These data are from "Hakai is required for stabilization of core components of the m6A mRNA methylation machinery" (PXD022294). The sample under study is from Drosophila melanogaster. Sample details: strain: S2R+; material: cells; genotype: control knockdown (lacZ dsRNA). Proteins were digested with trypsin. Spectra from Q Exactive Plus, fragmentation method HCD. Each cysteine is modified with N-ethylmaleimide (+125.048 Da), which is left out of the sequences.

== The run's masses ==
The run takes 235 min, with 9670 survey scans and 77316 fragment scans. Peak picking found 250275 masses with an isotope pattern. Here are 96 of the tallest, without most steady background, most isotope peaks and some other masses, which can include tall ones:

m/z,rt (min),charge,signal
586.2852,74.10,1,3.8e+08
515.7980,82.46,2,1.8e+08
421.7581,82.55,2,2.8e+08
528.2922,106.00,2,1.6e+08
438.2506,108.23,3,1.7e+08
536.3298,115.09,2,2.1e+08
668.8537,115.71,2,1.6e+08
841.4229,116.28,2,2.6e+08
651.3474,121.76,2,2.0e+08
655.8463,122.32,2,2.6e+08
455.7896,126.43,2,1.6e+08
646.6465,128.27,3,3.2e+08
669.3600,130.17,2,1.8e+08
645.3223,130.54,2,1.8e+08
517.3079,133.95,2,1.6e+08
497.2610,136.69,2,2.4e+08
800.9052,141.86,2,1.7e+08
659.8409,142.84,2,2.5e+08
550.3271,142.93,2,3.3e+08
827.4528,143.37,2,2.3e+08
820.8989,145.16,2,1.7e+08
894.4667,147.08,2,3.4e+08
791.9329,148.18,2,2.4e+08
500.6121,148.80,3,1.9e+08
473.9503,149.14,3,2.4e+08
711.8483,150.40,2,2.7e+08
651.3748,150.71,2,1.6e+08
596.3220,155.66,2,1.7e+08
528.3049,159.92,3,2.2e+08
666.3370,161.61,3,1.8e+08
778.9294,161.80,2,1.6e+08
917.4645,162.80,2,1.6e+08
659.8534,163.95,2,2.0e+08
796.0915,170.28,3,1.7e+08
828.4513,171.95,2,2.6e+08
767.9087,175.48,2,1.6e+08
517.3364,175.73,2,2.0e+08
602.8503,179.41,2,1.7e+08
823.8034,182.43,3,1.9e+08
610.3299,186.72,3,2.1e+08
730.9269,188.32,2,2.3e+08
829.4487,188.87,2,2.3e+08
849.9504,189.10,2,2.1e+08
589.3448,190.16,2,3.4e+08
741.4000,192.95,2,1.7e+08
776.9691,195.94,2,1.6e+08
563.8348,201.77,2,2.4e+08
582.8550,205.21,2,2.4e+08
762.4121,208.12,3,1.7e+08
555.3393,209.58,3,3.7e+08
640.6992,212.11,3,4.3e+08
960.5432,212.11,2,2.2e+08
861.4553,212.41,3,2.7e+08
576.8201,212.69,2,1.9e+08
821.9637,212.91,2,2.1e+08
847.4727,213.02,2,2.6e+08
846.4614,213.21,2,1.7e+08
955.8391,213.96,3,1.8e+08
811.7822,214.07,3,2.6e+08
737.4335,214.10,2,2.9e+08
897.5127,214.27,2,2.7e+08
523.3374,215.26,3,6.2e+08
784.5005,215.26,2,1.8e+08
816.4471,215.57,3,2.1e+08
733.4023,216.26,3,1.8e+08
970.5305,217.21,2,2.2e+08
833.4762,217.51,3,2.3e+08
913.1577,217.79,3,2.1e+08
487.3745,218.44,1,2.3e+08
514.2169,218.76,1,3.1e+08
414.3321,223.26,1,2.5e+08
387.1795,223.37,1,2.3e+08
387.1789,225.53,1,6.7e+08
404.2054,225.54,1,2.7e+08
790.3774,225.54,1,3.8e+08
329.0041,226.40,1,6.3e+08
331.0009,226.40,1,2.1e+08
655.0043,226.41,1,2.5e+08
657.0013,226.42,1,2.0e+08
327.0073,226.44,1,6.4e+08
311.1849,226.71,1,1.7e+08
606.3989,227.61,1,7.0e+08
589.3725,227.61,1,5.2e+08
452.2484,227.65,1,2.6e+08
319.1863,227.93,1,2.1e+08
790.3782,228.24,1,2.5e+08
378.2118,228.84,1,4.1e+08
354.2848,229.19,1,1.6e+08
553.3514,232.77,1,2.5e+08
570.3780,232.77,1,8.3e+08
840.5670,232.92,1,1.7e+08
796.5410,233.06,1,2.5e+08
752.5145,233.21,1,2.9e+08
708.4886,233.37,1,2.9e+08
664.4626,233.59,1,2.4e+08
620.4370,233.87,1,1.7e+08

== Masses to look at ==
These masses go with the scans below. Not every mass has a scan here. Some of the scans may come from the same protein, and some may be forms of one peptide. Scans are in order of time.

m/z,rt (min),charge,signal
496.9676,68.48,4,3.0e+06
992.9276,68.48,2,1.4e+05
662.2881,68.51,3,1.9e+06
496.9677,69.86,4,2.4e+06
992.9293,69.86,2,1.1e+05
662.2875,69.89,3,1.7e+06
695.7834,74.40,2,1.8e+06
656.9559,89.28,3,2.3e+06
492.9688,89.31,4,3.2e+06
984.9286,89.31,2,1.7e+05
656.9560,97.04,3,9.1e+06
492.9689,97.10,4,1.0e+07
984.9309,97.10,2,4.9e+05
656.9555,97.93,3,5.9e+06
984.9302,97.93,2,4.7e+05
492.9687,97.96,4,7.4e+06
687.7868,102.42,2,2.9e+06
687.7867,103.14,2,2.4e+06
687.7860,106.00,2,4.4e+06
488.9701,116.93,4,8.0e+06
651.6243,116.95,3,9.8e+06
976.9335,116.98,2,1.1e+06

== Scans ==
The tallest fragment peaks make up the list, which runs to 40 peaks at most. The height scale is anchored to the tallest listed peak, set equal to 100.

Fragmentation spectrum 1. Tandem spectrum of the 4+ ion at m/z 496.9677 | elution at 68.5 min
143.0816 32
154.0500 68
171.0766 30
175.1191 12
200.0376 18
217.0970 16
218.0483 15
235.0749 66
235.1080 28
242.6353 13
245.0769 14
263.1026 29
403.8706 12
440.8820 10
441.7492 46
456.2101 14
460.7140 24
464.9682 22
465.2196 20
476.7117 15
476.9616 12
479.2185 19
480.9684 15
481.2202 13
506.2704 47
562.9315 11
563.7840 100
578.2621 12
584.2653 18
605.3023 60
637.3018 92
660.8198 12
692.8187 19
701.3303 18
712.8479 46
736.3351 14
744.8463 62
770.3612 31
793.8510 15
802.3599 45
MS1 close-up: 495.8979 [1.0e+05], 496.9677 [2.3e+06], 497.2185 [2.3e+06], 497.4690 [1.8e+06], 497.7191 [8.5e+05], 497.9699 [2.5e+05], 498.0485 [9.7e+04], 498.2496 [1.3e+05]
Suggested sequence: SM[Oxidation]FDSQM[Oxidation]DELREAHTR, secure, 99%
From: Kinesin heavy chain (Khc, P17210)
Peak identities:
563.7840: y9²⁺
637.3018: y10²⁺
235.0749: b2
744.8463: y12²⁺
605.3023: y10-CH4SO²⁺
506.2704: y8²⁺
441.7492: y7²⁺
712.8479: y12-CH4SO²⁺
802.3599: y13²⁺
770.3612: y13-CH4SO²⁺
171.0766: b2-CH4SO
263.1026: internal FD
235.1080: internal FD-CO
692.8187: y11-NH3²⁺
584.2653: y14³⁺
701.3303: y11²⁺
793.8510: y13-NH3²⁺
480.9684: precursor-CH4SO⁴⁺
736.3351: y12-NH3²⁺
245.0769: internal DE
242.6353: y4²⁺
481.2202: precursor-CH4SO⁴⁺ 13C
175.1191: y1

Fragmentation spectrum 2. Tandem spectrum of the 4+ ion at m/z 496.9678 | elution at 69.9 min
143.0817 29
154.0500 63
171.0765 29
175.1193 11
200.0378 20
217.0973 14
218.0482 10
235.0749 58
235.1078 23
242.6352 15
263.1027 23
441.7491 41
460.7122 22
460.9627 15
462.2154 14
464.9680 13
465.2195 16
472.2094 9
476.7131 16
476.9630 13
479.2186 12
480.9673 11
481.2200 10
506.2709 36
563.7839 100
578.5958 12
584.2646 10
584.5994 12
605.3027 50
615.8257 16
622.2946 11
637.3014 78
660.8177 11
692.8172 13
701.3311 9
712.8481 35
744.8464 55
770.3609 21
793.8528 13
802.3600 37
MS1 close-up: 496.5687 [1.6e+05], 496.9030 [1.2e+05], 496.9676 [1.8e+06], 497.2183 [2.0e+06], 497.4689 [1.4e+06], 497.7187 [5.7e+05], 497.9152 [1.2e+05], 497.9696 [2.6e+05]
The same precursor as scan 1. Recurring here: that scan's y7²⁺, y8²⁺, y9²⁺, y10²⁺, y11²⁺, y12²⁺, y13²⁺ and y14³⁺.
Suggested sequence: SM[Oxidation]FDSQM[Oxidation]DELREAHTR, secure, 99%
From: Kinesin heavy chain (Khc, P17210)
Peak identities:
563.7839: y9²⁺
637.3014: y10²⁺
235.0749: b2
744.8464: y12²⁺
605.3027: y10-CH4SO²⁺
441.7491: y7²⁺
802.3600: y13²⁺
506.2709: y8²⁺
712.8481: y12-CH4SO²⁺
171.0765: b2-CH4SO
235.1078: internal FD-CO
263.1027: internal FD
770.3609: y13-CH4SO²⁺
242.6352: y4²⁺
793.8528: y13-NH3²⁺
692.8172: y11-NH3²⁺
584.5994: y14³⁺ 13C
480.9673: precursor-CH4SO⁴⁺
175.1193: y1
584.2646: y14³⁺
481.2200: precursor-CH4SO⁴⁺ 13C
701.3311: y11²⁺

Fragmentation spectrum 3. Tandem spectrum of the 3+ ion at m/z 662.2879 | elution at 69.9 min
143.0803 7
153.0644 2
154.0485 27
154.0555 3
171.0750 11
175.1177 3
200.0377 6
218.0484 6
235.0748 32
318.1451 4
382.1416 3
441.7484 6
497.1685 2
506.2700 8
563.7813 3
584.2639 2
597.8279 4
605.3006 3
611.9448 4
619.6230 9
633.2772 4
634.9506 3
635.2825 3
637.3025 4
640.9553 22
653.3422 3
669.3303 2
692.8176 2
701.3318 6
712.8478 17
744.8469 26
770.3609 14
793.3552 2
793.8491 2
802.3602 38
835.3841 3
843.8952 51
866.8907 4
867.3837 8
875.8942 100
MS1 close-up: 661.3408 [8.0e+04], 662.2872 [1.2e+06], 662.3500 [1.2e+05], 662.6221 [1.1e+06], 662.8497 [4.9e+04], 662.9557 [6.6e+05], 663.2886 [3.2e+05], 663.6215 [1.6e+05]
Same neutral mass as scan 1, in a different charge state. Recurring here: scan 1's y7²⁺, y8²⁺, y9²⁺, y10²⁺, y11²⁺, y12²⁺, y13²⁺ and y14³⁺.
Suggested sequence: SM[Oxidation]FDSQM[Oxidation]DELREAHTR, secure, 99%
From: Kinesin heavy chain (Khc, P17210)
Peak identities:
875.8942: y14²⁺
843.8952: y14-CH4SO²⁺
802.3602: y13²⁺
235.0748: b2
744.8469: y12²⁺
640.9553: precursor-CH4SO³⁺
712.8478: y12-CH4SO²⁺
770.3609: y13-CH4SO²⁺
171.0750: b2-CH4SO
867.3837: y14-NH3²⁺
506.2700: y8²⁺
701.3318: y11²⁺
441.7484: y7²⁺
866.8907: y14-H2O²⁺
637.3025: y10²⁺
633.2772: y15³⁺
318.1451: b3-CH4SO
175.1177: y1
563.7813: y9²⁺
382.1416: b3
605.3006: y10-CH4SO²⁺
793.8491: y13-NH3²⁺
692.8176: y11-NH3²⁺
497.1685: b4
669.3303: y11-CH4SO²⁺
584.2639: y14³⁺
793.3552: y13-H2O²⁺

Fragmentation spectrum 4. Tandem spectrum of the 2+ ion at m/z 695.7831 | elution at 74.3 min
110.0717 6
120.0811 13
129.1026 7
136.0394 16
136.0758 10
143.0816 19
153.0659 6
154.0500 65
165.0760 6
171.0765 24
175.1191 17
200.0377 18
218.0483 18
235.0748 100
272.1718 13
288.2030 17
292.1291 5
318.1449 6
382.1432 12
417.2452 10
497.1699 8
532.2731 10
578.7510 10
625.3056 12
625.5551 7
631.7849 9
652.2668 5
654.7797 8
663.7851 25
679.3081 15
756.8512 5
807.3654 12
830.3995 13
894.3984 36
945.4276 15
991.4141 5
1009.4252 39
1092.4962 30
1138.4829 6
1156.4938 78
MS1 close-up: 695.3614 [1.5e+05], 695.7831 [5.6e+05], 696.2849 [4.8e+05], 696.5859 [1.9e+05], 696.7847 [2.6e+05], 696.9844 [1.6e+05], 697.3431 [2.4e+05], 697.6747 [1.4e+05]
Relative to scan 3, this peptide measures about 594.29 Da lighter. Recurring here: that scan's b2, b3, b4 and y1. Shifted by that mass, divided by the ion's charge: scan 3's y14²⁺ to 578.7510 (y9²⁺ here).
Suggested sequence: SM[Oxidation]FDSQM[Oxidation]DELR, secure, 99%
From: Kinesin heavy chain (Khc, P17210)
Peak identities:
235.0748: b2
1156.4938: y9
1009.4252: y8
894.3984: y7
1092.4962: y9-CH4SO
663.7851: precursor-CH4SO²⁺
171.0765: b2-CH4SO
175.1191: y1
288.2030: y2
945.4276: y8-CH4SO
679.3081: y5
120.0811: F immonium
830.3995: y7-CH4SO
382.1432: b3
807.3654: y6
532.2731: y4
417.2452: y3
578.7510: y9²⁺
497.1699: b4
1138.4829: y9-H2O
318.1449: b3-CH4SO
652.2668: y10²⁺
991.4141: y8-H2O

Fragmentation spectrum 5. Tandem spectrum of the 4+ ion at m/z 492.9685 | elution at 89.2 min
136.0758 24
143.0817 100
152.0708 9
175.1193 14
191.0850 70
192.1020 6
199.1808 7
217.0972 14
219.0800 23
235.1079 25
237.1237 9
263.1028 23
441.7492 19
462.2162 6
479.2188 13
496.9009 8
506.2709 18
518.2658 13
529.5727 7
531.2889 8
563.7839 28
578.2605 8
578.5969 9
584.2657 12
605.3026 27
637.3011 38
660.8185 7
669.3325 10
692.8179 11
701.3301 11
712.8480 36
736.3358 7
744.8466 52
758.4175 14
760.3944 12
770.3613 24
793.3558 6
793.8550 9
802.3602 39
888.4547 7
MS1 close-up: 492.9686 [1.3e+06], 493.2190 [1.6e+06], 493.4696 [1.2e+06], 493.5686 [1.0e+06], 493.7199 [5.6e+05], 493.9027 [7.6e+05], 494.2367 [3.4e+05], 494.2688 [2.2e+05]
Relative to scan 1, the neutral mass is about 16.00 Da lighter. Shared peaks include scan 1's y7²⁺, y8²⁺, y9²⁺, y10²⁺, y11²⁺, y12²⁺, y13²⁺ and y14³⁺. Moved by the same mass: scan 1's b2 to 219.0800.
Suggested sequence: SMFDSQM[Oxidation]DELREAHTR, secure, 99%
From: Kinesin heavy chain (Khc, P17210)
Peak identities:
191.0850: a2
744.8466: y12²⁺
802.3602: y13²⁺
637.3011: y10²⁺
712.8480: y12-CH4SO²⁺
563.7839: y9²⁺
605.3026: y10-CH4SO²⁺
235.1079: internal FD-CO
770.3613: y13-CH4SO²⁺
263.1028: internal FD
219.0800: b2
441.7492: y7²⁺
506.2709: y8²⁺
175.1193: y1
584.2657: y14³⁺
692.8179: y11-NH3²⁺
701.3301: y11²⁺
669.3325: y11-CH4SO²⁺
793.8550: y13-NH3²⁺
496.9009: y12³⁺
736.3358: y12-NH3²⁺
793.3558: y13-H2O²⁺

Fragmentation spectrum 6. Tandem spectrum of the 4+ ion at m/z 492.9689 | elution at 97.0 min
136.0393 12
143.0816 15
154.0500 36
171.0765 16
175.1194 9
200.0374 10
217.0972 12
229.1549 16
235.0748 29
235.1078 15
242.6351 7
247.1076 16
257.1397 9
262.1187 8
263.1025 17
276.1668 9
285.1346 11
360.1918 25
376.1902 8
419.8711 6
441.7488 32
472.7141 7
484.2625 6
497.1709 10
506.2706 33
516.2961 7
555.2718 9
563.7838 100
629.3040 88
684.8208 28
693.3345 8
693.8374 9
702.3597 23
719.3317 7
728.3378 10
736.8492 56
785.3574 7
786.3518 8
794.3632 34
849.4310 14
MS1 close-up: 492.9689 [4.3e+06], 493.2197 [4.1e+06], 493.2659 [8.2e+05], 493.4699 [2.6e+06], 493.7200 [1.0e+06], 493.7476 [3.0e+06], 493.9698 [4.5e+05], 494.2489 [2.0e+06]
The same precursor as scan 5, but 8 min later. A modification may sit on another residue here, which would move the fragments between the two sites. The peaks in common include scan 5's y1, y7²⁺, y8²⁺ and y9²⁺.
Suggested sequence: SM[Oxidation]FDSQMDELREAHTR, secure, 99%
From: Kinesin heavy chain (Khc, P17210)
Peak identities:
563.7838: y9²⁺
629.3040: y10²⁺
736.8492: y12²⁺
794.3632: y13²⁺
506.2706: y8²⁺
441.7488: y7²⁺
235.0748: b2
684.8208: y11-NH3²⁺
263.1025: internal FD
171.0765: b2-CH4SO
235.1078: internal FD-CO
497.1709: b4
728.3378: y12-NH3²⁺
555.2718: y9-NH3²⁺
175.1194: y1
257.1397: y6³⁺
276.1668: y2
693.8374: y11²⁺ 13C
376.1902: y9³⁺
693.3345: y11²⁺
785.3574: y13-H2O²⁺
242.6351: y4²⁺
419.8711: y10³⁺
484.2625: y4

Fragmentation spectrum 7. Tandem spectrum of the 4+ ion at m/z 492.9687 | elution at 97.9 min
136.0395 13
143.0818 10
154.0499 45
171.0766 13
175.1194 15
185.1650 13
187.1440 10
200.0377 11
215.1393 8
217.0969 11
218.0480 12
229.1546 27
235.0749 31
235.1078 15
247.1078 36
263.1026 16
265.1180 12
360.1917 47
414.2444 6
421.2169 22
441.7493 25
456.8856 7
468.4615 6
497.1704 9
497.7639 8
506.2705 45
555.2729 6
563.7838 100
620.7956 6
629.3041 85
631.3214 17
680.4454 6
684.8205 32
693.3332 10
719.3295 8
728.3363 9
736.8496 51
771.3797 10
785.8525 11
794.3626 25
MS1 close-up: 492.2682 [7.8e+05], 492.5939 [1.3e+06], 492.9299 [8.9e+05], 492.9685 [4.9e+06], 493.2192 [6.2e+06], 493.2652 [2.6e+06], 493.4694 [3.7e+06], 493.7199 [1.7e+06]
The same precursor as scan 5, but 9 min later. A modification may sit on another residue here, which would move the fragments between the two sites. The peaks in common include that scan's y1, y7²⁺, y8²⁺ and y9²⁺.
Suggested sequence: SM[Oxidation]FDSQMDELREAHTR, secure, 99%
From: Kinesin heavy chain (Khc, P17210)
Peak identities:
563.7838: y9²⁺
629.3041: y10²⁺
736.8496: y12²⁺
506.2705: y8²⁺
684.8205: y11-NH3²⁺
235.0749: b2
794.3626: y13²⁺
441.7493: y7²⁺
263.1026: internal FD
235.1078: internal FD-CO
175.1194: y1
171.0766: b2-CH4SO
785.8525: y13-NH3²⁺
693.3332: y11²⁺
728.3363: y12-NH3²⁺
497.1704: b4
555.2729: y9-NH3²⁺
620.7956: y10-NH3²⁺

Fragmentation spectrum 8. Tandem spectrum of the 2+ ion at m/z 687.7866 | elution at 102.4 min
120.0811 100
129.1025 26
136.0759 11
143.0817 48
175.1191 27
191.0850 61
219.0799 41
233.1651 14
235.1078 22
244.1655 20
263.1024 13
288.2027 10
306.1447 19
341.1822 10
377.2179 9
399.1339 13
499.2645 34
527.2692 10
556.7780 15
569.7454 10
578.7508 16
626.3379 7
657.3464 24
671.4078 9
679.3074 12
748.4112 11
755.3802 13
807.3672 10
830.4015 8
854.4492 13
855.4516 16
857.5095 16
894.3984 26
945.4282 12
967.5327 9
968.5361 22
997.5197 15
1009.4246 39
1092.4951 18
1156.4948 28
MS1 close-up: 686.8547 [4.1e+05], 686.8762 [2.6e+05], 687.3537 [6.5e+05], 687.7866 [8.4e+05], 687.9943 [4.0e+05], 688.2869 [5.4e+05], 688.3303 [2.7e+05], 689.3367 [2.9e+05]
Compared with scan 4, this peptide measures about 15.99 Da lighter. Recurring here: that scan's y1, y2, y5, y6, y7, y8, y9 and y9²⁺. Moved by the same mass: scan 4's b2 to 219.0799.
Suggested sequence: SMFDSQM[Oxidation]DELR, secure, 99%
From: Kinesin heavy chain (Khc, P17210)
Peak identities:
120.0811: F immonium
191.0850: a2
219.0799: b2
1009.4246: y8
1156.4948: y9
175.1191: y1
894.3984: y7
235.1078: internal FD-CO
1092.4951: y9-CH4SO
578.7508: y9²⁺
263.1024: internal FD
945.4282: y8-CH4SO
679.3074: y5
569.7454: y9-H2O²⁺
288.2027: y2
807.3672: y6
830.4015: y7-CH4SO

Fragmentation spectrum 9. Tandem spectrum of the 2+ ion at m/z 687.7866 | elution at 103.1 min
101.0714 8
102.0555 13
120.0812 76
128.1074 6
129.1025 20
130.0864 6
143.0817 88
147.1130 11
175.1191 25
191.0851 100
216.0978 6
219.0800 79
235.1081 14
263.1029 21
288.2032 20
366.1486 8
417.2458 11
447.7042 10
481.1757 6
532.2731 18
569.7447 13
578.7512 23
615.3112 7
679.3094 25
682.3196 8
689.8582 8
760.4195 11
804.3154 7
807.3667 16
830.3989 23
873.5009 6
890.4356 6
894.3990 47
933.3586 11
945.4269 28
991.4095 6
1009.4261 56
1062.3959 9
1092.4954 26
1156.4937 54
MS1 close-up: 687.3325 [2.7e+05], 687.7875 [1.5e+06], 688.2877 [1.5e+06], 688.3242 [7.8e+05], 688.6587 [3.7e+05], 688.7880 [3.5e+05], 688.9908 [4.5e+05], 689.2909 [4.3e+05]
Same precursor as scan 8. Recurring here: that scan's y1, y2, y5, y6, y7, y8, y9 and y9²⁺.
Suggested sequence: SMFDSQM[Oxidation]DELR, secure, 99%
From: Kinesin heavy chain (Khc, P17210)
Peak identities:
191.0851: a2
219.0800: b2
120.0812: F immonium
1009.4261: y8
1156.4937: y9
894.3990: y7
945.4269: y8-CH4SO
1092.4954: y9-CH4SO
175.1191: y1
679.3094: y5
578.7512: y9²⁺
830.3989: y7-CH4SO
263.1029: internal FD
288.2032: y2
532.2731: y4
807.3667: y6
235.1081: internal FD-CO
569.7447: y9-H2O²⁺
102.0555: E immonium
417.2458: y3
447.7042: y7²⁺
101.0714: Q immonium
366.1486: b3
615.3112: y5-CH4SO
481.1757: b4
991.4095: y8-H2O
216.0978: internal SQ

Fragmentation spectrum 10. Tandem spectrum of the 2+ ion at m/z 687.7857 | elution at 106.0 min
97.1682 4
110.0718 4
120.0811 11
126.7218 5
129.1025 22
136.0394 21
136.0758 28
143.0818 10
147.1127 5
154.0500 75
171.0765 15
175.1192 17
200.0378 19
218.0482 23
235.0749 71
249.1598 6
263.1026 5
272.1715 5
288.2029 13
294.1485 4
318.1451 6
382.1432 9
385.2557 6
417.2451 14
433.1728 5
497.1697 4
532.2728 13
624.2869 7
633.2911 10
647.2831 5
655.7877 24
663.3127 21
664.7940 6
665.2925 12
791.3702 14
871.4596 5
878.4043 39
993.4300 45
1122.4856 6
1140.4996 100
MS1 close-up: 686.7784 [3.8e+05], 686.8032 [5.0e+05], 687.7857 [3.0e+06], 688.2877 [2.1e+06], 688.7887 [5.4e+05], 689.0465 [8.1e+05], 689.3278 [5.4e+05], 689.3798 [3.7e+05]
Same precursor as scan 9, but 3 min later. A modification may sit on another residue here, which would move the fragments between the two sites. Recurring here: scan 9's y1, y2, y3 and y4.
Suggested sequence: SM[Oxidation]FDSQMDELR, secure, 99%
From: Kinesin heavy chain (Khc, P17210)
Peak identities:
1140.4996: y9
235.0749: b2
993.4300: y8
878.4043: y7
655.7877: precursor-CH4SO²⁺
663.3127: y5
175.1192: y1
171.0765: b2-CH4SO
417.2451: y3
791.3702: y6
532.2728: y4
288.2029: y2
120.0811: F immonium
382.1432: b3
318.1451: b3-CH4SO
1122.4856: y9-H2O
263.1026: internal FD
433.1728: b4-CH4SO
497.1697: b4

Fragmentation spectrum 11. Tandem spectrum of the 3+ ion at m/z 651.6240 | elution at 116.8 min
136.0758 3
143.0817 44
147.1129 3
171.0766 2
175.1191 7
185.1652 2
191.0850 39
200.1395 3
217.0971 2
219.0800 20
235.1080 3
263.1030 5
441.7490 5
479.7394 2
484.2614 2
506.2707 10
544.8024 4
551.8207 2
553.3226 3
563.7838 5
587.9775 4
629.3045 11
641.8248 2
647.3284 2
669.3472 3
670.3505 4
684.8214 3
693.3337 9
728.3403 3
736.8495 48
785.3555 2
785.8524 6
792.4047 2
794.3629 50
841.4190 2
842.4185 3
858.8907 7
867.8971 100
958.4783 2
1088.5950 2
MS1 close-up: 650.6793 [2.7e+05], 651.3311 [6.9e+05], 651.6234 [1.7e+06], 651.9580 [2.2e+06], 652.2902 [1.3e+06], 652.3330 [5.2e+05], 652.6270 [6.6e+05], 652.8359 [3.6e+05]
Relative to scan 5, the neutral mass is about 15.99 Da lighter. Recurring here: that scan's b2, y1, y7²⁺, y8²⁺ and y9²⁺. Moved by the same mass, divided by the ion's charge: scan 5's y10²⁺ to 629.3045, y11²⁺ to 693.3337, y12²⁺ to 736.8495, y13²⁺ to 794.3629.
Suggested sequence: SMFDSQMDELREAHTR, secure, 99%
From: Kinesin heavy chain (Khc, P17210)
Peak identities:
867.8971: y14²⁺
794.3629: y13²⁺
736.8495: y12²⁺
191.0850: a2
219.0800: b2
629.3045: y10²⁺
506.2707: y8²⁺
693.3337: y11²⁺
175.1191: y1
858.8907: y14-H2O²⁺
785.8524: y13-NH3²⁺
263.1030: internal FD
441.7490: y7²⁺
563.7838: y9²⁺
235.1080: internal FD-CO
728.3403: y12-NH3²⁺
684.8214: y11-NH3²⁺
785.3555: y13-H2O²⁺
484.2614: y4

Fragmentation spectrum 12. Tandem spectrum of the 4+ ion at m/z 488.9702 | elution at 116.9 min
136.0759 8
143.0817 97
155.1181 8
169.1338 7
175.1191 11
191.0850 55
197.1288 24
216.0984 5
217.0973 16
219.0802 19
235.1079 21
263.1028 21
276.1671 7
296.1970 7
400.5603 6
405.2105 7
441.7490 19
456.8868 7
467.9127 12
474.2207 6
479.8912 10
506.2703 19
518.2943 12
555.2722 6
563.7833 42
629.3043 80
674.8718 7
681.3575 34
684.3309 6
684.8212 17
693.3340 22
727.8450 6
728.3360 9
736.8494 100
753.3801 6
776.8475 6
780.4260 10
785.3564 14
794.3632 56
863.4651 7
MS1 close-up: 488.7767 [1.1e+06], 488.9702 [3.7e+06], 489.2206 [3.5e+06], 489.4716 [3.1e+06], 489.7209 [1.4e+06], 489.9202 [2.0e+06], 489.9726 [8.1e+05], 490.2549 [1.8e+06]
Same neutral mass as scan 11, at another charge and at about the same time. Shared peaks include that scan's y1, y7²⁺, y8²⁺, y9²⁺, y10²⁺, y11²⁺, y12²⁺ and y13²⁺.
Suggested sequence: SMFDSQMDELREAHTR, secure, 99%
From: Kinesin heavy chain (Khc, P17210)
Peak identities:
736.8494: y12²⁺
629.3043: y10²⁺
794.3632: y13²⁺
191.0850: a2
563.7833: y9²⁺
693.3340: y11²⁺
263.1028: internal FD
235.1079: internal FD-CO
219.0802: b2
506.2703: y8²⁺
441.7490: y7²⁺
684.8212: y11-NH3²⁺
785.3564: y13-H2O²⁺
175.1191: y1
728.3360: y12-NH3²⁺
276.1671: y2
727.8450: y12-H2O²⁺
555.2722: y9-NH3²⁺
684.3309: y11-H2O²⁺
216.0984: internal SQ

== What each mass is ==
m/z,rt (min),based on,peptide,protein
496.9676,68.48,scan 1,SM[Oxidation]FDSQM[Oxidation]DELREAHTR,Khc
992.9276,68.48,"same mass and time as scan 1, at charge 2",SM[Oxidation]FDSQM[Oxidation]DELREAHTR,Khc
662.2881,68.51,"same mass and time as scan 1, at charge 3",SM[Oxidation]FDSQM[Oxidation]DELREAHTR,Khc
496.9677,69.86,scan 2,SM[Oxidation]FDSQM[Oxidation]DELREAHTR,Khc
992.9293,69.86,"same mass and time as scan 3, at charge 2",SM[Oxidation]FDSQM[Oxidation]DELREAHTR,Khc
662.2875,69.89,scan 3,SM[Oxidation]FDSQM[Oxidation]DELREAHTR,Khc
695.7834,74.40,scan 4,SM[Oxidation]FDSQM[Oxidation]DELR,Khc
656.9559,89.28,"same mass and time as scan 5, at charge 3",SMFDSQM[Oxidation]DELREAHTR,Khc
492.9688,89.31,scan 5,SMFDSQM[Oxidation]DELREAHTR,Khc
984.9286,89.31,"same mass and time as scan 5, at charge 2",SMFDSQM[Oxidation]DELREAHTR,Khc
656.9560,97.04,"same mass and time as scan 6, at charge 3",SM[Oxidation]FDSQMDELREAHTR,Khc
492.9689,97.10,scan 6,SM[Oxidation]FDSQMDELREAHTR,Khc
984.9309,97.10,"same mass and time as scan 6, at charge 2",SM[Oxidation]FDSQMDELREAHTR,Khc
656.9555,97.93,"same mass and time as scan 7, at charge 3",SM[Oxidation]FDSQMDELREAHTR,Khc
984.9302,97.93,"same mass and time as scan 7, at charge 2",SM[Oxidation]FDSQMDELREAHTR,Khc
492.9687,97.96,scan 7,SM[Oxidation]FDSQMDELREAHTR,Khc
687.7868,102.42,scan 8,SMFDSQM[Oxidation]DELR,Khc
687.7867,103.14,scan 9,SMFDSQM[Oxidation]DELR,Khc
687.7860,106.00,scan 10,SM[Oxidation]FDSQMDELR,Khc
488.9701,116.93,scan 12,SMFDSQMDELREAHTR,Khc
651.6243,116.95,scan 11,SMFDSQMDELREAHTR,Khc
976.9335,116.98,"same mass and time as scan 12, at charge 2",SMFDSQMDELREAHTR,Khc

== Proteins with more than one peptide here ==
- Scans 1, 2, 3, 4, 5, 6, 7, 8, 9, 10, 11 and 12: 2 peptides of Kinesin heavy chain (Khc, P17210). These scans cover residues 720-735 of its 975 residues.